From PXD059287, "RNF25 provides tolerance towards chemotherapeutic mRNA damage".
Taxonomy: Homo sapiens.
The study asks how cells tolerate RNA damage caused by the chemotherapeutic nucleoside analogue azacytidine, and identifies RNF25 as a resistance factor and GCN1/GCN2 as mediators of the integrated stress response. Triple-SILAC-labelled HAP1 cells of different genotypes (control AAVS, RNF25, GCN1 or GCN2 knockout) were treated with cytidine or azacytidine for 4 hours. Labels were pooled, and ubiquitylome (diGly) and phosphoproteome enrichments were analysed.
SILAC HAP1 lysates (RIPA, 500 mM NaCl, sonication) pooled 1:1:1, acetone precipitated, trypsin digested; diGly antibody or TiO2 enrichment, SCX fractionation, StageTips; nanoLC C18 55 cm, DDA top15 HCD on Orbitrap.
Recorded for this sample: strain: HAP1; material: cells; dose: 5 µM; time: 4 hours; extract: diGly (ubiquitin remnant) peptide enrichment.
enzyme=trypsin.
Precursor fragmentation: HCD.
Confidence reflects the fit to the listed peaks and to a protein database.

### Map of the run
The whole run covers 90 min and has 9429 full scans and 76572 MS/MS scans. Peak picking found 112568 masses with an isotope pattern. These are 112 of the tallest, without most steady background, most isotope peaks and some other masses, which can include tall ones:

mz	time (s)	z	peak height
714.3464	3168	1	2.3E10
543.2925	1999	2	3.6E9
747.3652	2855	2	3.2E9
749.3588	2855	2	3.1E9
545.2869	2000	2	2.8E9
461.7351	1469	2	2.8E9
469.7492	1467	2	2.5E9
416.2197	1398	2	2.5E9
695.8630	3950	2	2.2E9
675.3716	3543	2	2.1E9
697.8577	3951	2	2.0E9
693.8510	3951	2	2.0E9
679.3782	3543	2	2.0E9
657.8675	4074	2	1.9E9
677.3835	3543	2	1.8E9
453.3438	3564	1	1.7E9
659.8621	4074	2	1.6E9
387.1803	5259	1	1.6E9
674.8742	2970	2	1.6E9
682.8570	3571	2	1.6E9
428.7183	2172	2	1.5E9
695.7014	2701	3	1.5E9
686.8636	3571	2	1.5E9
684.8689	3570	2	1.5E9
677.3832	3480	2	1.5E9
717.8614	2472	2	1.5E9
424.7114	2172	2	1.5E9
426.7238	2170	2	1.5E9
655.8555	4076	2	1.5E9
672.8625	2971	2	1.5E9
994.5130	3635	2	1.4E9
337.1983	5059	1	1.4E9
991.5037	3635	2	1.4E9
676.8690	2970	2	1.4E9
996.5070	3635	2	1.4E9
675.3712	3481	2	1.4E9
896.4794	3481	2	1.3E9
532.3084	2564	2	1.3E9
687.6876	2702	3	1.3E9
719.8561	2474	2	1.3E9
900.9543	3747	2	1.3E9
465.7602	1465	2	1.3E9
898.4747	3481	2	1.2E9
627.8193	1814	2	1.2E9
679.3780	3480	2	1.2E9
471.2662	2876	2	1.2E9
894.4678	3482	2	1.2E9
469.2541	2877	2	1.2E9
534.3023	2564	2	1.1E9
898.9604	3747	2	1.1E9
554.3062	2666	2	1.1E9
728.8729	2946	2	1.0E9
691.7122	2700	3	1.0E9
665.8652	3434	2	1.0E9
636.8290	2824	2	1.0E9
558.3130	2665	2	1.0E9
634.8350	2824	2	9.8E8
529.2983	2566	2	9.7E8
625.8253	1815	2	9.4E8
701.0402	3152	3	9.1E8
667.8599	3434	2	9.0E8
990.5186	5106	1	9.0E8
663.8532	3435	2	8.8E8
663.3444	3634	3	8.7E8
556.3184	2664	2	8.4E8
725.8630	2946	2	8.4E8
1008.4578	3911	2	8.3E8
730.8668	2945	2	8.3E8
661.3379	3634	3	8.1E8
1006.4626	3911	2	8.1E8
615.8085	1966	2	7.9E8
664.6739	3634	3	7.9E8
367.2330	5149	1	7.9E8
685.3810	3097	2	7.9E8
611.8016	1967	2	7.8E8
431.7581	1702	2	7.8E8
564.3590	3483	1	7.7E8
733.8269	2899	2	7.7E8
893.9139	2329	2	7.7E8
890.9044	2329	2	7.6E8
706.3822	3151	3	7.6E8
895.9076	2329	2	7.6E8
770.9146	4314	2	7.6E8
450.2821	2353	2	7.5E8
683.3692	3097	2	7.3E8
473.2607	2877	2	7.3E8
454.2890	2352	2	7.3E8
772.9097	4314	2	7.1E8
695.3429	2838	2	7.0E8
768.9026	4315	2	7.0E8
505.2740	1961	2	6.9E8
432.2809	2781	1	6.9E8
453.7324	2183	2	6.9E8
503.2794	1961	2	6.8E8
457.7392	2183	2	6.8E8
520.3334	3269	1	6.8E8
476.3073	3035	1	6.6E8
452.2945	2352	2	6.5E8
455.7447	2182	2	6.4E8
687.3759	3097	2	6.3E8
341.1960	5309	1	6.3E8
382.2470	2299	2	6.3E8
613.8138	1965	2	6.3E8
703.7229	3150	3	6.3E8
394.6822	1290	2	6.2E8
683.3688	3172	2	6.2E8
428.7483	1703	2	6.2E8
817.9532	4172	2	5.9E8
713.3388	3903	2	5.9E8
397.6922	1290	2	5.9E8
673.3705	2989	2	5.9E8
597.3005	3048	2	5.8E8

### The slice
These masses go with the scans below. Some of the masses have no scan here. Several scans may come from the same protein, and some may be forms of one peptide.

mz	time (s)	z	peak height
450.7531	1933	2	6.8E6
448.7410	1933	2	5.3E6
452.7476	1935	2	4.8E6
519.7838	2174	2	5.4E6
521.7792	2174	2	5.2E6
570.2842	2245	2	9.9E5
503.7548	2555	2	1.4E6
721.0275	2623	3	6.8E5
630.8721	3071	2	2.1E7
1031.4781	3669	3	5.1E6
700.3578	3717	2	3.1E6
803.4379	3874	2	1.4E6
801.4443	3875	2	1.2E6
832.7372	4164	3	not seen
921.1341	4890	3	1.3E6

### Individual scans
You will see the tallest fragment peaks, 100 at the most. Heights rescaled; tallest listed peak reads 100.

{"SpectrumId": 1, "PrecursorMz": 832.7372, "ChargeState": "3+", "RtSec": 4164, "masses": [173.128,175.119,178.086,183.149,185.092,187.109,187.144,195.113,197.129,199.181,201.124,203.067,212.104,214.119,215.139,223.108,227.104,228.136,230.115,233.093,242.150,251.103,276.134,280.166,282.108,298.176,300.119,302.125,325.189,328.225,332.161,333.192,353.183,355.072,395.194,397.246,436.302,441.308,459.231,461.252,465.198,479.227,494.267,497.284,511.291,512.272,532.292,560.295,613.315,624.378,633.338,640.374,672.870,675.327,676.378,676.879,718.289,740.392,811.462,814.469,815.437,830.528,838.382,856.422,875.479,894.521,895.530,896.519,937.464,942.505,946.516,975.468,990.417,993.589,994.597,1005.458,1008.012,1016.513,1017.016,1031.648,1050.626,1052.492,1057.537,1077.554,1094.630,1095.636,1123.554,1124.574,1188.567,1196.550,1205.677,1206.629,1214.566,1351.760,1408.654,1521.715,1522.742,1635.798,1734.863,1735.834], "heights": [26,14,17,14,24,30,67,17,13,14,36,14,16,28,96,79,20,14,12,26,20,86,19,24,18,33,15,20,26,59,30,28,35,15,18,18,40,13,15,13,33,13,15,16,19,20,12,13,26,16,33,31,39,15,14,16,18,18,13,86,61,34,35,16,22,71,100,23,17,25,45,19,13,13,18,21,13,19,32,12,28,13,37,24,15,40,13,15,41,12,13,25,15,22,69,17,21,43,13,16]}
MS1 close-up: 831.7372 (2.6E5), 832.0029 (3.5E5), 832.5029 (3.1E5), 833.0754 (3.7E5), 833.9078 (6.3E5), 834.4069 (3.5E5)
Sequence: YSVDPSIVNISDEMAK[GG]TAQWK
Match confidence: high
From: Isoform 6 of Sodium bicarbonate cotransporter 3 (SLC4A7, Q9Y6M7-6) (or a close relative)
Ion assignments: 333.192 = y2+; 461.252 = y3+; 532.292 = y4+; 633.338 = y5+; 875.479 = y6+; 946.516 = y7+; 1077.554 = y8+; 1408.654 = y11+; 1521.715 = y12+; 1635.798 = y13+; 1734.863 = y14+; 1016.513 = y17++; 1123.554 = y19++; 251.103 = b2+; 465.198 = b4+; 975.468 = b9+; 1188.567 = y9-H2O+; 1008.012 = y17-NH3++; 233.093 = b2-H2O+; 332.161 = b3-H2O+; 223.108 = a2+; 280.166 = internal PSI-H2O; 282.108 = internal DPS-H2O; 298.176 = internal PSI; 300.119 = internal DPS; 397.246 = internal PSIV; 511.291 = internal PSIVN; 1017.016 = y17++ iso1

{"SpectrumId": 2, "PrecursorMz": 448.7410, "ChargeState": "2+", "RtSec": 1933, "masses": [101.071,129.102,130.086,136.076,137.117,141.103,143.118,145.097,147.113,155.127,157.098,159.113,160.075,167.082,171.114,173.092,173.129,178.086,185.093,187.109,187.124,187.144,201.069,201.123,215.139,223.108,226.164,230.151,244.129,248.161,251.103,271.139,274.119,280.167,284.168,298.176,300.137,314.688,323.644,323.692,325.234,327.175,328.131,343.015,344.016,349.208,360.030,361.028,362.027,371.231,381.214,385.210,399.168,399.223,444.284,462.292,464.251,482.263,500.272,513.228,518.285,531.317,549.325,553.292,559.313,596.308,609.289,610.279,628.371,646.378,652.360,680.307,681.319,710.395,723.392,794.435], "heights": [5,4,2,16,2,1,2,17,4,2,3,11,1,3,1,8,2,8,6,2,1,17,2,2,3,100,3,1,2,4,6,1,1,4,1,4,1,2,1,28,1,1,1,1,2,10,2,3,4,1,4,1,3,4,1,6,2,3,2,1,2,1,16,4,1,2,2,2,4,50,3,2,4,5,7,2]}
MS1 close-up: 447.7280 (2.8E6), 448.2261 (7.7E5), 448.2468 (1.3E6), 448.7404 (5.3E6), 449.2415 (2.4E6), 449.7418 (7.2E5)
Sequence: SYPSLTTK
Match confidence: high
From: 116 kDa U5 small nuclear ribonucleoprotein component (EFTUD2, Q15029)
Ion assignments: 147.113 = y1+; 248.161 = y2+; 349.208 = y3+; 462.292 = y4+; 549.325 = y5+; 646.378 = y6+; 323.692 = y6++; 251.103 = b2+; 129.102 = y1-H2O+; 130.086 = y1-NH3+; 230.151 = y2-H2O+; 444.284 = y4-H2O+; 531.317 = y5-H2O+; 628.371 = y6-H2O+; 314.688 = y6-H2O++; 223.108 = a2+; 157.098 = internal PS-CO; 167.082 = internal PS-H2O; 173.129 = internal SL-CO; 185.093 = internal PS; 187.144 = internal LT-CO; 201.123 = internal SL; 215.139 = internal LT; 280.167 = internal PSL-H2O; 298.176 = internal PSL; 399.223 = internal PSLT; 500.272 = internal PSLTT; 136.076 = imm Y

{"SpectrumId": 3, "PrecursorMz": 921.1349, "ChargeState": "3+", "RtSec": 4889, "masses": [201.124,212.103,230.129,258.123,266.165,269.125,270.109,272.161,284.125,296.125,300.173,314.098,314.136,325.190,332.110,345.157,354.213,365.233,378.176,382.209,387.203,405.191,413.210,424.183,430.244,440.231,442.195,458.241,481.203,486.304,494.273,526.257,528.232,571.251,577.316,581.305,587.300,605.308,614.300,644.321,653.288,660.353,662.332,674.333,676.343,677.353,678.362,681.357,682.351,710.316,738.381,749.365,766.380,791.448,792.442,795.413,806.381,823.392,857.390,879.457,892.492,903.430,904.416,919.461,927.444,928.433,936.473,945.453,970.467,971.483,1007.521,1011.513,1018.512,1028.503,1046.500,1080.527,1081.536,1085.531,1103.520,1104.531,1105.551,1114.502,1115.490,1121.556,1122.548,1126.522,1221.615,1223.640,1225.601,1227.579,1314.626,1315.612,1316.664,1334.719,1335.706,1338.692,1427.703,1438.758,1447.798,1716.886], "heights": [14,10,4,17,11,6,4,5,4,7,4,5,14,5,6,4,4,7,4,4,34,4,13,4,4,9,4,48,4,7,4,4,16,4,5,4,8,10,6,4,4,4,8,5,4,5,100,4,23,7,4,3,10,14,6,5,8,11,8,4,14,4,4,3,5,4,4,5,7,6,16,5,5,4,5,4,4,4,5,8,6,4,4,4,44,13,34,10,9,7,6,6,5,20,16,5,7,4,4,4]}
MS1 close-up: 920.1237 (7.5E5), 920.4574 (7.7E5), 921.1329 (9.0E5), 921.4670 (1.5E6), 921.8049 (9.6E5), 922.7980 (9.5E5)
Sequence: SIWAFGPDATGPNILVDDTLPSEVDK[Label:2H(4)]
Match confidence: high
From: 116 kDa U5 small nuclear ribonucleoprotein component (EFTUD2, Q15029)
Ion assignments: 266.165 = y2+; 365.233 = y3+; 494.273 = y4+; 581.305 = y5+; 678.362 = y6+; 791.448 = y7+; 892.492 = y8+; 1007.521 = y9+; 1122.548 = y10+; 1221.615 = y11+; 1334.719 = y12+; 1447.798 = y13+; 201.124 = b2+; 387.203 = b3+; 458.241 = b4+; 605.308 = b5+; 662.332 = b6+; 945.453 = b9+; 1046.500 = b10+; 1103.520 = b11+; 1314.626 = b13+; 1427.703 = b14+; 660.353 = y6-H2O+; 1104.531 = y10-H2O+; 440.231 = b4-H2O+; 587.300 = b5-H2O+; 644.321 = b6-H2O+; 927.444 = b9-H2O+; 430.244 = a4+; 577.316 = a5+; 212.103 = internal PN; 230.129 = internal WA-CO; 258.123 = internal WA; 269.125 = internal GPN; 270.109 = internal GPD; 284.125 = internal PDA; 296.125 = internal PSE-H2O; 300.173 = internal IW; 314.098 = internal DDT-H2O; 314.136 = internal PSE; 325.190 = internal PNI; 332.110 = internal DDT; 382.209 = internal GPNI; 405.191 = internal WAF; 442.195 = internal PDATG; 528.232 = internal PSEVD

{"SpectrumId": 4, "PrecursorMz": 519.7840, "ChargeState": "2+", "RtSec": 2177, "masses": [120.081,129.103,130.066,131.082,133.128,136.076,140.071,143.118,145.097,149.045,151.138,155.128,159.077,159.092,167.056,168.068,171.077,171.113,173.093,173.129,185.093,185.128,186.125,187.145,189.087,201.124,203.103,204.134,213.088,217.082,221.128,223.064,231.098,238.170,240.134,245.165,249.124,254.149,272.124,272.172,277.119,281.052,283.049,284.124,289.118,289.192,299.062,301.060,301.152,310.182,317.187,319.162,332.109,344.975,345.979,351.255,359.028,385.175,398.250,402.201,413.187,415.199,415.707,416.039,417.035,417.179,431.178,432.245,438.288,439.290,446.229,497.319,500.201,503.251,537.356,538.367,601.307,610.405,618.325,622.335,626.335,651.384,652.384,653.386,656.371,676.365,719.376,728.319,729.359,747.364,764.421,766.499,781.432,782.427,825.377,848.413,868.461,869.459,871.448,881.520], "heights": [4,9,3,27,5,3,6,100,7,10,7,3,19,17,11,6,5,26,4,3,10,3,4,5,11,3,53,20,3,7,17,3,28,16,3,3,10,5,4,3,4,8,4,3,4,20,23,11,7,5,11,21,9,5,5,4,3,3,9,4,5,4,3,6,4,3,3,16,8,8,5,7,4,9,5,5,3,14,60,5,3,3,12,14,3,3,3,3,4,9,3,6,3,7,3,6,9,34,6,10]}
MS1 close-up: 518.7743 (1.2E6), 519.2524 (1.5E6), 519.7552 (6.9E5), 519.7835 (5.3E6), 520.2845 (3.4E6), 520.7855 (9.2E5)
Sequence: GLSEDVSISK[Label:2H(4)]
Match confidence: high
From: 116 kDa U5 small nuclear ribonucleoprotein component (EFTUD2, Q15029)
Ion assignments: 151.138 = y1+; 238.170 = y2+; 351.255 = y3+; 438.288 = y4+; 537.356 = y5+; 652.384 = y6+; 781.432 = y7+; 868.461 = y8+; 171.113 = b2+; 133.128 = y1-H2O+; 240.134 = b3-H2O+; 143.118 = a2+

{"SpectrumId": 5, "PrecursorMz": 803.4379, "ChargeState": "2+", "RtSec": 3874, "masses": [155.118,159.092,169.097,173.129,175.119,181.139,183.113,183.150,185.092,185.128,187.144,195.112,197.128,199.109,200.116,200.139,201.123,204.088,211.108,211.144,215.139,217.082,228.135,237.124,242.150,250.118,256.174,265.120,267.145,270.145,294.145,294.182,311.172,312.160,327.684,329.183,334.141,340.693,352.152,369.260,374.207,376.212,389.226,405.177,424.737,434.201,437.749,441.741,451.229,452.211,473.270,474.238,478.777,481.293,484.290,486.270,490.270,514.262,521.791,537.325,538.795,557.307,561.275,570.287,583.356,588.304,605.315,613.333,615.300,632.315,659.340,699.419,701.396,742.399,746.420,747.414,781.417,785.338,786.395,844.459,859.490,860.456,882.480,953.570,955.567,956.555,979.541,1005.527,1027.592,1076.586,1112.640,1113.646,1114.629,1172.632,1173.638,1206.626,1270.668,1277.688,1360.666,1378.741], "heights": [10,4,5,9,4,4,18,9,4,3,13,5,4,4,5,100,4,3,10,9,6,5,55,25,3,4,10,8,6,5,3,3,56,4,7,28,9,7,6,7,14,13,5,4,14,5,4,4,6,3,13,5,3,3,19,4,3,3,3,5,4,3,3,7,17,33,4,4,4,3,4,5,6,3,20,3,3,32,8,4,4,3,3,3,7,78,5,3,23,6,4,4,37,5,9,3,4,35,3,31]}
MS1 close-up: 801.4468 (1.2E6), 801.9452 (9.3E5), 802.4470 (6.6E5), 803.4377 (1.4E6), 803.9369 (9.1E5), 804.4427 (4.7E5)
Sequence: NLTYSAPLYVDITK[Label:13C(6)15N(2)]
Match confidence: high
From: DNA-directed RNA polymerase II subunit RPB2 (POLR2B, P30876)
Ion assignments: 256.174 = y2+; 369.260 = y3+; 484.290 = y4+; 583.356 = y5+; 746.420 = y6+; 956.555 = y8+; 478.777 = y8++; 1027.592 = y9+; 1114.629 = y10+; 1277.688 = y11+; 1378.741 = y12+; 228.135 = b2+; 329.183 = b3+; 860.456 = b8+; 211.108 = b2-NH3+; 311.172 = b3-H2O+; 312.160 = b3-NH3+; 474.238 = b4-H2O+; 561.275 = b5-H2O+; 200.139 = a2+; 169.097 = internal AP; 183.150 = internal PL-CO; 187.144 = internal LT-CO; 197.128 = internal LT-H2O; 211.144 = internal PL; 215.139 = internal LT; 237.124 = internal TY-CO; 265.120 = internal TY; 334.141 = internal TYS-H2O; 352.152 = internal TYS; 374.207 = internal PLY; 588.304 = internal PLYVD

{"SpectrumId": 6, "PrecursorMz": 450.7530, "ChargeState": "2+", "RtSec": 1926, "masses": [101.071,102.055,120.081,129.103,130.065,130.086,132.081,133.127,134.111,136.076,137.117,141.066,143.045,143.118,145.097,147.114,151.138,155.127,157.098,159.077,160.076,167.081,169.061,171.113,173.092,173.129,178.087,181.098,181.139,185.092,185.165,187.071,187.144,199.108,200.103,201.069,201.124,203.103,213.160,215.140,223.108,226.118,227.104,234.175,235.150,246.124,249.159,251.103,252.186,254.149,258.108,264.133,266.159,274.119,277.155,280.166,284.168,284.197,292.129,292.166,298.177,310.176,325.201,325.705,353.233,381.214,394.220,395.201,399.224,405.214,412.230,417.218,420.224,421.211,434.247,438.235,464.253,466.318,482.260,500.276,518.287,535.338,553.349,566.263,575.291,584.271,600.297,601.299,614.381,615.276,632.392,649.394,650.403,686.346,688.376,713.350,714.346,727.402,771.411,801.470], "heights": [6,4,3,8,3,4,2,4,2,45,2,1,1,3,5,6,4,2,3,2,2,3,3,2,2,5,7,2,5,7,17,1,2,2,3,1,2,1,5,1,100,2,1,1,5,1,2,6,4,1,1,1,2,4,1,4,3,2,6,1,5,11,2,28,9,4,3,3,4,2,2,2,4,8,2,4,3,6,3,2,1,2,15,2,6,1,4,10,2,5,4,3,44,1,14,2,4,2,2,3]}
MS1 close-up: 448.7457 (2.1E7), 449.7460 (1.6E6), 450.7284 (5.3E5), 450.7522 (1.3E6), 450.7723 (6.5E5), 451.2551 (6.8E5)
Against scan 2, the neutral mass is about 4.02 Da heavier. The peaks in common include that scan's b2+. Moved by the same mass: scan 2's y1+ to 151.138, y2+ to 252.186, y3+ to 353.233, y4+ to 466.318, y5+ to 553.349.
Sequence: SYPSLTTK[Label:2H(4)]
Match confidence: high
From: 116 kDa U5 small nuclear ribonucleoprotein component (EFTUD2, Q15029)
Ion assignments: 151.138 = y1+; 252.186 = y2+; 353.233 = y3+; 466.318 = y4+; 553.349 = y5+; 650.403 = y6+; 325.705 = y6++; 251.103 = b2+; 133.127 = y1-H2O+; 134.111 = y1-NH3+; 234.175 = y2-H2O+; 535.338 = y5-H2O+; 632.392 = y6-H2O+; 223.108 = a2+; 157.098 = internal PS-CO; 167.081 = internal PS-H2O; 173.129 = internal SL-CO; 185.092 = internal PS; 187.144 = internal LT-CO; 201.124 = internal SL; 203.103 = internal TT; 215.140 = internal LT; 280.166 = internal PSL-H2O; 298.177 = internal PSL; 399.224 = internal PSLT; 500.276 = internal PSLTT; 136.076 = imm Y

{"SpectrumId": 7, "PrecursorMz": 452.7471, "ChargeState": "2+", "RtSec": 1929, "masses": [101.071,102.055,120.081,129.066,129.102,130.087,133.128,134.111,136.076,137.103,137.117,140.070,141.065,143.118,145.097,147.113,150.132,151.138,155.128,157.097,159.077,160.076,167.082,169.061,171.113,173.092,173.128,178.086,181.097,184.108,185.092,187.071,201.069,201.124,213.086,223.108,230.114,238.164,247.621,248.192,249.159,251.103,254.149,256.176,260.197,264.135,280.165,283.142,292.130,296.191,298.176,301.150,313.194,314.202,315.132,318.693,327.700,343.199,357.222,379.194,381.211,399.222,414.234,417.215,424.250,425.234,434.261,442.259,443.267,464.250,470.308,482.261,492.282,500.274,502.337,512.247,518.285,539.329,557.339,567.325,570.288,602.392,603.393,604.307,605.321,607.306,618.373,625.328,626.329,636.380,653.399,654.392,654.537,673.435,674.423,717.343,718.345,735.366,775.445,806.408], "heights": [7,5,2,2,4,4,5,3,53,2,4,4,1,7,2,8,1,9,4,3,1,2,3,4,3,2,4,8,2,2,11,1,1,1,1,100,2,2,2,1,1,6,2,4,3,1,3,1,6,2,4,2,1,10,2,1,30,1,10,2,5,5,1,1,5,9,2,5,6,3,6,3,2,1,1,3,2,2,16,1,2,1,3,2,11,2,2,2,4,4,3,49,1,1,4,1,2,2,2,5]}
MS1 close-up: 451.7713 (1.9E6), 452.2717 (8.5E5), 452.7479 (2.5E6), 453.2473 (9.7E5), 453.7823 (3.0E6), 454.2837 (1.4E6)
Compared with scan 2, the neutral mass is about 8.01 Da heavier. Shared peaks include scan 2's b2+. Moved by the same mass: that scan's y1+ to 155.128, y2+ to 256.176, y3+ to 357.222, y4+ to 470.308, y5+ to 557.339.
Sequence: SYPSLTTK[Label:13C(6)15N(2)]
Match confidence: high
From: 116 kDa U5 small nuclear ribonucleoprotein component (EFTUD2, Q15029)
Ion assignments: 155.128 = y1+; 256.176 = y2+; 357.222 = y3+; 470.308 = y4+; 557.339 = y5+; 654.392 = y6+; 327.700 = y6++; 251.103 = b2+; 137.117 = y1-H2O+; 238.164 = y2-H2O+; 539.329 = y5-H2O+; 636.380 = y6-H2O+; 318.693 = y6-H2O++; 223.108 = a2+; 157.097 = internal PS-CO; 167.082 = internal PS-H2O; 173.128 = internal SL-CO; 185.092 = internal PS; 201.124 = internal SL; 280.165 = internal PSL-H2O; 298.176 = internal PSL; 399.222 = internal PSLT; 500.274 = internal PSLTT; 136.076 = imm Y

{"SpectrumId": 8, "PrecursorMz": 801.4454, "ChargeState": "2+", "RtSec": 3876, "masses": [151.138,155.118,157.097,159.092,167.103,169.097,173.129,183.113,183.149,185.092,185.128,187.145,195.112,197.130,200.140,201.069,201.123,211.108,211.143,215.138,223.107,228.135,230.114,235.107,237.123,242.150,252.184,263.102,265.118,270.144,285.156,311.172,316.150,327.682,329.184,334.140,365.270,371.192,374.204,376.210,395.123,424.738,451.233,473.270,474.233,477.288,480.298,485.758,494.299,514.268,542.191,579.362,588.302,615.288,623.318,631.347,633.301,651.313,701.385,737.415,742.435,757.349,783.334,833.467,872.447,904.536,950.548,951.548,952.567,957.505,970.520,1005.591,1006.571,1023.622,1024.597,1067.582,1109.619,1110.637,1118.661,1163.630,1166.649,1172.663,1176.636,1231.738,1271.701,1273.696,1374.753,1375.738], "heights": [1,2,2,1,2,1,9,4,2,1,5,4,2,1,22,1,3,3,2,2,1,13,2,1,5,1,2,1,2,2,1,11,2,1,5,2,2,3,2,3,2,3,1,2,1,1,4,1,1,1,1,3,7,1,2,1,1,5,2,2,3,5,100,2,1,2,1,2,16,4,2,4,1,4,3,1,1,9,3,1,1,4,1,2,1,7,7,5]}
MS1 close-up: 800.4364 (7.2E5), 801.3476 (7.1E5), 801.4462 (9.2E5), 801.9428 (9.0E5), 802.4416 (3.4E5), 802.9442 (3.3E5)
Relative to scan 5, the neutral mass is about 3.99 Da lighter. The peaks in common include scan 5's b2+ and b3+. Shifted by that mass: scan 5's y2+ to 252.184, y3+ to 365.270, y4+ to 480.298, y5+ to 579.362, y6+ to 742.435.
Sequence: NLTYSAPLYVDITK[Label:2H(4)]
Match confidence: high
From: DNA-directed RNA polymerase II subunit RPB2 (POLR2B, P30876)
Ion assignments: 151.138 = y1+; 252.184 = y2+; 365.270 = y3+; 480.298 = y4+; 579.362 = y5+; 742.435 = y6+; 952.567 = y8+; 1023.622 = y9+; 1110.637 = y10+; 1273.696 = y11+; 1374.753 = y12+; 228.135 = b2+; 329.184 = b3+; 1005.591 = y9-H2O+; 1006.571 = y9-NH3+; 211.108 = b2-NH3+; 311.172 = b3-H2O+; 474.233 = b4-H2O+; 200.140 = a2+; 588.302 = internal PLYVD; 701.385 = internal PLYVDI

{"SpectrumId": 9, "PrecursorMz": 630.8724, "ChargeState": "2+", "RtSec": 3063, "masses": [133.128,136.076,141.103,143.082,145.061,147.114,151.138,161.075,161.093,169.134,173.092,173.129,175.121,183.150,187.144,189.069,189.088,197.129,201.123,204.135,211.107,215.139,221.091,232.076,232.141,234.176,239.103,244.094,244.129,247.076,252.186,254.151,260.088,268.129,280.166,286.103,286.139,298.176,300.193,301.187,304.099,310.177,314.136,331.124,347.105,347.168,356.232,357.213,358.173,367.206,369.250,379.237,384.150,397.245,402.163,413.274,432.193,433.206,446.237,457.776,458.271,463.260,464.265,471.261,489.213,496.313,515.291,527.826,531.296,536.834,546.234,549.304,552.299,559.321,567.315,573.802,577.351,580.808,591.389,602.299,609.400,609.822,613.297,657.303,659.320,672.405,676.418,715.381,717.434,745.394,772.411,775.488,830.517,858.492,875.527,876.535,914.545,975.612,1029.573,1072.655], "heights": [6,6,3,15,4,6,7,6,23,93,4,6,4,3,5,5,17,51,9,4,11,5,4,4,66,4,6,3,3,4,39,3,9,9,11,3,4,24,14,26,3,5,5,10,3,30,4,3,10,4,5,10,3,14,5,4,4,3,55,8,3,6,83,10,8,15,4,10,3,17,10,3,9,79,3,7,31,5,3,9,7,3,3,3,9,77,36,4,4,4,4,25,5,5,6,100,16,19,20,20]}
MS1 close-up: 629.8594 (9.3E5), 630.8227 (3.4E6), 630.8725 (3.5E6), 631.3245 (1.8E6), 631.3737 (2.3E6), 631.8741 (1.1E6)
Sequence: STPVTVVLPDTK[Label:2H(4)]
Match confidence: high
From: 116 kDa U5 small nuclear ribonucleoprotein component (EFTUD2, Q15029)
Ion assignments: 151.138 = y1+; 252.186 = y2+; 464.265 = y4+; 577.351 = y5+; 676.418 = y6+; 775.488 = y7+; 876.535 = y8+; 975.612 = y9+; 1072.655 = y10+; 536.834 = y10++; 189.088 = b2+; 286.139 = b3+; 133.128 = y1-H2O+; 234.176 = y2-H2O+; 527.826 = y10-H2O++; 268.129 = b3-H2O+; 567.315 = b6-H2O+; 161.093 = a2+; 280.166 = internal TPV-H2O; 298.176 = internal TPV; 300.193 = internal VTV; 314.136 = internal PDT; 397.245 = internal PVTV; 413.274 = internal TVVL; 496.313 = internal PVTVV; 609.400 = internal PVTVVL

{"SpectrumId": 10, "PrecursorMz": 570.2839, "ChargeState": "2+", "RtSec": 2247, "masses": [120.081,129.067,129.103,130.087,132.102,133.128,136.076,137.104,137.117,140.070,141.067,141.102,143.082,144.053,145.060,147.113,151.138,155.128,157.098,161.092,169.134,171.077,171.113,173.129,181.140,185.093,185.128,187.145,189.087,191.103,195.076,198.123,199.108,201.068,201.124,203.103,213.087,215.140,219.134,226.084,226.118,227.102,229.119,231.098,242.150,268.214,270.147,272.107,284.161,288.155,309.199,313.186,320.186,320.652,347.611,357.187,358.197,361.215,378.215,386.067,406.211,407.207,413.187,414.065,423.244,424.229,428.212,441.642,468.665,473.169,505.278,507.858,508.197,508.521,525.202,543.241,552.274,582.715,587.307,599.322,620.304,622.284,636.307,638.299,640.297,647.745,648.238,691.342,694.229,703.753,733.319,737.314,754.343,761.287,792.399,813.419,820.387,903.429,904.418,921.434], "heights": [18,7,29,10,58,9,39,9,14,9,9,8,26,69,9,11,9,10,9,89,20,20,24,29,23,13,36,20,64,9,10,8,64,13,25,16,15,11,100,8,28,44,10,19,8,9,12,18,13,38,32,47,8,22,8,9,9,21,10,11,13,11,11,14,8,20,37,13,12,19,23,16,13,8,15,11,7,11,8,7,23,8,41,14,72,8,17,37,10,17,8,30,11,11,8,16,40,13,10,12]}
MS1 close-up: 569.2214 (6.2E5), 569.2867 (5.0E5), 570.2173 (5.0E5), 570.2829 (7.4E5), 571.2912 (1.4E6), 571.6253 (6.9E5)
Sequence: K[GG]YVDAETSL
Match confidence: high
From: Isoform 6 of Sodium bicarbonate cotransporter 3 (SLC4A7, Q9Y6M7-6) (or a close relative)
Ion assignments: 132.102 = y1+; 219.134 = y2+; 320.186 = y3+; 406.211 = b2+; 505.278 = b3+; 620.304 = b4+; 691.342 = b5+; 820.387 = b6+; 921.434 = b7+; 201.124 = y2-H2O+; 903.429 = b7-H2O+; 904.418 = b7-NH3+; 378.215 = a2+; 136.076 = imm Y

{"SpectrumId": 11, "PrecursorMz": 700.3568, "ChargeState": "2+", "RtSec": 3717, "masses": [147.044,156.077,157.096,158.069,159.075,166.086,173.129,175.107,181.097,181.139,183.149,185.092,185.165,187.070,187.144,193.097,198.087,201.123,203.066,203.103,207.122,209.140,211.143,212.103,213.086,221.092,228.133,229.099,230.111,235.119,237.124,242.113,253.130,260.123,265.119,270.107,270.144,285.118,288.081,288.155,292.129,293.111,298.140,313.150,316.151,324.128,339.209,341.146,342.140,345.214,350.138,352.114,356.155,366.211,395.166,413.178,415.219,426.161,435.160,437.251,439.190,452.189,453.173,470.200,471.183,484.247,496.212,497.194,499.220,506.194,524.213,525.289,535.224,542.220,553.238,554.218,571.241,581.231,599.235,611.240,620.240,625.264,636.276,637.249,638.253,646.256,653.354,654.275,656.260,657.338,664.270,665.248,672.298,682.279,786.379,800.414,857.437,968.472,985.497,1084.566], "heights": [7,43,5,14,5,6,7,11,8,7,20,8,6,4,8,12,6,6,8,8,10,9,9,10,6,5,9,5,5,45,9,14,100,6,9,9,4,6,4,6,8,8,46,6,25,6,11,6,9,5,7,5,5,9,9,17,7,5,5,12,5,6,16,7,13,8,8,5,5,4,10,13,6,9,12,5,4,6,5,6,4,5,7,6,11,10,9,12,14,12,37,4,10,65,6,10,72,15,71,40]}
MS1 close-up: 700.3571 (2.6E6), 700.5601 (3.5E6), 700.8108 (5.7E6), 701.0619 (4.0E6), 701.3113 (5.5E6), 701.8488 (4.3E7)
Sequence: DSIVQGFQWGTR[Label:13C(6)]
Match confidence: high
From: 116 kDa U5 small nuclear ribonucleoprotein component (EFTUD2, Q15029)
Ion assignments: 181.139 = y1+; 339.209 = y3+; 525.289 = y4+; 800.414 = y6+; 857.437 = y7+; 985.497 = y8+; 1084.566 = y9+; 203.066 = b2+; 316.151 = b3+; 415.219 = b4+; 968.472 = y8-NH3+; 484.247 = y8-H2O++; 298.140 = b3-H2O+; 288.155 = a3+

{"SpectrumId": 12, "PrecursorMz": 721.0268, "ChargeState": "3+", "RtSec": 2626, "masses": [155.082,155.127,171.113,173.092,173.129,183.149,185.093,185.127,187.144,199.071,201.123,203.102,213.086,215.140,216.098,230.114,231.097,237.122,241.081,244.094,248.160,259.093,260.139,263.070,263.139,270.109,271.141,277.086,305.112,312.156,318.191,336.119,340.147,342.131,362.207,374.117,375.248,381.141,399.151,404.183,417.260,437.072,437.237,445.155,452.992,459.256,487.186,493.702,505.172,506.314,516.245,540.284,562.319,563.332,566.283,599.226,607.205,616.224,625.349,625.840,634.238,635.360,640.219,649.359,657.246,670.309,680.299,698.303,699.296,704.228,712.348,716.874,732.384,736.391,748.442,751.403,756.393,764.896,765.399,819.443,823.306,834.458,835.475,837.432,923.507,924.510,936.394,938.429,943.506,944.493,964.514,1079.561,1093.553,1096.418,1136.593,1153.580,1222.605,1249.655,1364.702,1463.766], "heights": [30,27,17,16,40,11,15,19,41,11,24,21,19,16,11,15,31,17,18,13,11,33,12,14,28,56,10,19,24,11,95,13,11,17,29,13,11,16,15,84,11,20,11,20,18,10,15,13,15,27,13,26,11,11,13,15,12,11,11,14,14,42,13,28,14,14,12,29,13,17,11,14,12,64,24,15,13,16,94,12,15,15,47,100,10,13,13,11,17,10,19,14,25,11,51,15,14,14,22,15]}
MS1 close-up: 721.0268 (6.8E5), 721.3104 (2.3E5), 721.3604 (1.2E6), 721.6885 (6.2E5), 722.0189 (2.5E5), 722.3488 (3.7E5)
Sequence: GPDEEAVVDLGK[GG]TSSTVNTK
Match confidence: high
From: Isoform 6 of Sodium bicarbonate cotransporter 3 (SLC4A7, Q9Y6M7-6) (or a close relative)
Ion assignments: 248.160 = y2+; 362.207 = y3+; 562.319 = y5+; 649.359 = y6+; 736.391 = y7+; 837.432 = y8+; 1079.561 = y9+; 540.284 = y9++; 1136.593 = y10+; 1249.655 = y11+; 625.349 = y11++; 1364.702 = y12+; 1463.766 = y13+; 732.384 = y13++; 155.082 = b2+; 270.109 = b3+; 399.151 = b4+; 599.226 = b6+; 698.303 = b7+; 173.092 = y3-NH3++; 381.141 = b4-H2O+; 680.299 = b7-H2O+; 670.309 = a7+; 342.131 = internal PDE; 374.117 = internal DEE; 445.155 = internal DEEA

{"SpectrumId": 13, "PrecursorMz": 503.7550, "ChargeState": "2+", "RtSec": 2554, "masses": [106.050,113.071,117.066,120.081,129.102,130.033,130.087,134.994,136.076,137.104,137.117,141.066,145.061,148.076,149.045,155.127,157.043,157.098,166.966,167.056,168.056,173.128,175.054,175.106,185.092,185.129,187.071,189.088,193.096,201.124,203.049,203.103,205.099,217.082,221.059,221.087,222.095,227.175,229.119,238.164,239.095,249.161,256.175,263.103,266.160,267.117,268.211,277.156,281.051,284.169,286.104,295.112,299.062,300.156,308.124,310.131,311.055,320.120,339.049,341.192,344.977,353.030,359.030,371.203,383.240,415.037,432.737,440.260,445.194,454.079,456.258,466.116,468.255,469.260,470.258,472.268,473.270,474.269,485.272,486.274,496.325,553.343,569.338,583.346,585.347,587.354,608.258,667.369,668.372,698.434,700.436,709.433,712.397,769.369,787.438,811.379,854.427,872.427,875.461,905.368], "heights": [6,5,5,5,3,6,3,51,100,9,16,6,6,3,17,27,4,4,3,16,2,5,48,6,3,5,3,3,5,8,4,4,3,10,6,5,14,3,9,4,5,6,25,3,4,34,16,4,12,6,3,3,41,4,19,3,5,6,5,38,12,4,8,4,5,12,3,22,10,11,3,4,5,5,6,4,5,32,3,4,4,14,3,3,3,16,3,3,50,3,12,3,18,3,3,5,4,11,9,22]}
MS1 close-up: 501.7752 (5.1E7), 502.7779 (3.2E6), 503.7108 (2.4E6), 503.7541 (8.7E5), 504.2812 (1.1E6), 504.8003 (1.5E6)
Sequence: MYSEIDIK[Label:13C(6)15N(2)]
Match confidence: fairly high
From: 116 kDa U5 small nuclear ribonucleoprotein component (EFTUD2, Q15029)
Ion assignments: 155.127 = y1+; 268.211 = y2+; 383.240 = y3+; 496.325 = y4+; 712.397 = y6+; 875.461 = y7+; 295.112 = b2+; 137.117 = y1-H2O+; 267.117 = a2+; 445.194 = internal SEID; 136.076 = imm Y

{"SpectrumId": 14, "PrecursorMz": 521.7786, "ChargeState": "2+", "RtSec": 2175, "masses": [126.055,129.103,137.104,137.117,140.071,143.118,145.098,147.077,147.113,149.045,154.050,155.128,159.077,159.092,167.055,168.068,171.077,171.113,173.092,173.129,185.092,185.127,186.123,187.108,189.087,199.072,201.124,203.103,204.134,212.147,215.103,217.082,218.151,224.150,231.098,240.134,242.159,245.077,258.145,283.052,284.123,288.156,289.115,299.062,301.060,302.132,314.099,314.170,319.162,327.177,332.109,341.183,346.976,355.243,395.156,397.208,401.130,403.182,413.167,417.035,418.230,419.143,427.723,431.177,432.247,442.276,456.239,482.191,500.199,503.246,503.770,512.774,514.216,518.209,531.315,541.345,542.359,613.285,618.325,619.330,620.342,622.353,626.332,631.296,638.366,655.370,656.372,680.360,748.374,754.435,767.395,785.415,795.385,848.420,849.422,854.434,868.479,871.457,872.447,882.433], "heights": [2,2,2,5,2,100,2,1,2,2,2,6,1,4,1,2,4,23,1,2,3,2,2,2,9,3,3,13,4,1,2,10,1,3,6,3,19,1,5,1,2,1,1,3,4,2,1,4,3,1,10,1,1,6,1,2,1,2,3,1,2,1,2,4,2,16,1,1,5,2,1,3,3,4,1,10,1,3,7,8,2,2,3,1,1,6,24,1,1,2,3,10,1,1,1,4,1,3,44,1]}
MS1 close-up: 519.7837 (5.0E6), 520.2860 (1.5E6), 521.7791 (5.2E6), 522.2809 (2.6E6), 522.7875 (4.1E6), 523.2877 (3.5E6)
Against scan 4, this peptide measures about 3.99 Da heavier. The peaks in common include that scan's b2+. Moved by the same mass: scan 4's y1+ to 155.128, y2+ to 242.159, y3+ to 355.243, y4+ to 442.276, y5+ to 541.345.
Sequence: GLSEDVSISK[Label:13C(6)15N(2)]
Match confidence: high
From: 116 kDa U5 small nuclear ribonucleoprotein component (EFTUD2, Q15029)
Ion assignments: 155.128 = y1+; 242.159 = y2+; 355.243 = y3+; 442.276 = y4+; 541.345 = y5+; 656.372 = y6+; 785.415 = y7+; 872.447 = y8+; 171.113 = b2+; 258.145 = b3+; 137.117 = y1-H2O+; 224.150 = y2-H2O+; 638.366 = y6-H2O+; 854.434 = y8-H2O+; 427.723 = y8-H2O++; 240.134 = b3-H2O+; 143.118 = a2+; 512.774 = precursor-H2O++; 173.129 = internal LS-CO; 187.108 = internal VS; 189.087 = internal SE-CO; 199.072 = internal SE-H2O; 201.124 = internal LS; 215.103 = internal DV; 217.082 = internal SE; 245.077 = internal ED; 288.156 = internal SIS; 314.099 = internal SED-H2O; 332.109 = internal SED; 431.177 = internal SEDV

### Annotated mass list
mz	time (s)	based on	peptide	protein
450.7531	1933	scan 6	SYPSLTTK[Label:2H(4)]	EFTUD2
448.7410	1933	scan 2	SYPSLTTK	EFTUD2
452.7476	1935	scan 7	SYPSLTTK[Label:13C(6)15N(2)]	EFTUD2
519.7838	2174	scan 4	GLSEDVSISK[Label:2H(4)]	EFTUD2
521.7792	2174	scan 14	GLSEDVSISK[Label:13C(6)15N(2)]	EFTUD2
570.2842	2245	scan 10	K[GG]YVDAETSL	SLC4A7 (or a close relative)
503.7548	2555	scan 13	MYSEIDIK[Label:13C(6)15N(2)]	EFTUD2
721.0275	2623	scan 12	GPDEEAVVDLGK[GG]TSSTVNTK	SLC4A7 (or a close relative)
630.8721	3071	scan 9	STPVTVVLPDTK[Label:2H(4)]	EFTUD2
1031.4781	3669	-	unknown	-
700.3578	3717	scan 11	DSIVQGFQWGTR[Label:13C(6)]	EFTUD2
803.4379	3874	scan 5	NLTYSAPLYVDITK[Label:13C(6)15N(2)]	POLR2B
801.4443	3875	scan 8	NLTYSAPLYVDITK[Label:2H(4)]	POLR2B
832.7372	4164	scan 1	YSVDPSIVNISDEMAK[GG]TAQWK	SLC4A7 (or a close relative)
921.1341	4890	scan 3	SIWAFGPDATGPNILVDDTLPSEVDK[Label:2H(4)]	EFTUD2

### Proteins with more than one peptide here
- Scans 1, 10 and 12: 3 peptides of Isoform 6 of Sodium bicarbonate cotransporter 3 (SLC4A7, Q9Y6M7-6). These scans cover residues 17-36, 1068-1088 and 1123-1131 of its 1131 residues. Each could also come from a close relative.
- Scans 2, 3, 4, 6, 7, 9, 11, 13 and 14: 6 peptides of 116 kDa U5 small nuclear ribonucleoprotein component (EFTUD2, Q15029). These scans cover residues 183-194, 613-620, 647-654, 731-756, 764-775 and 942-951 of its 972 residues.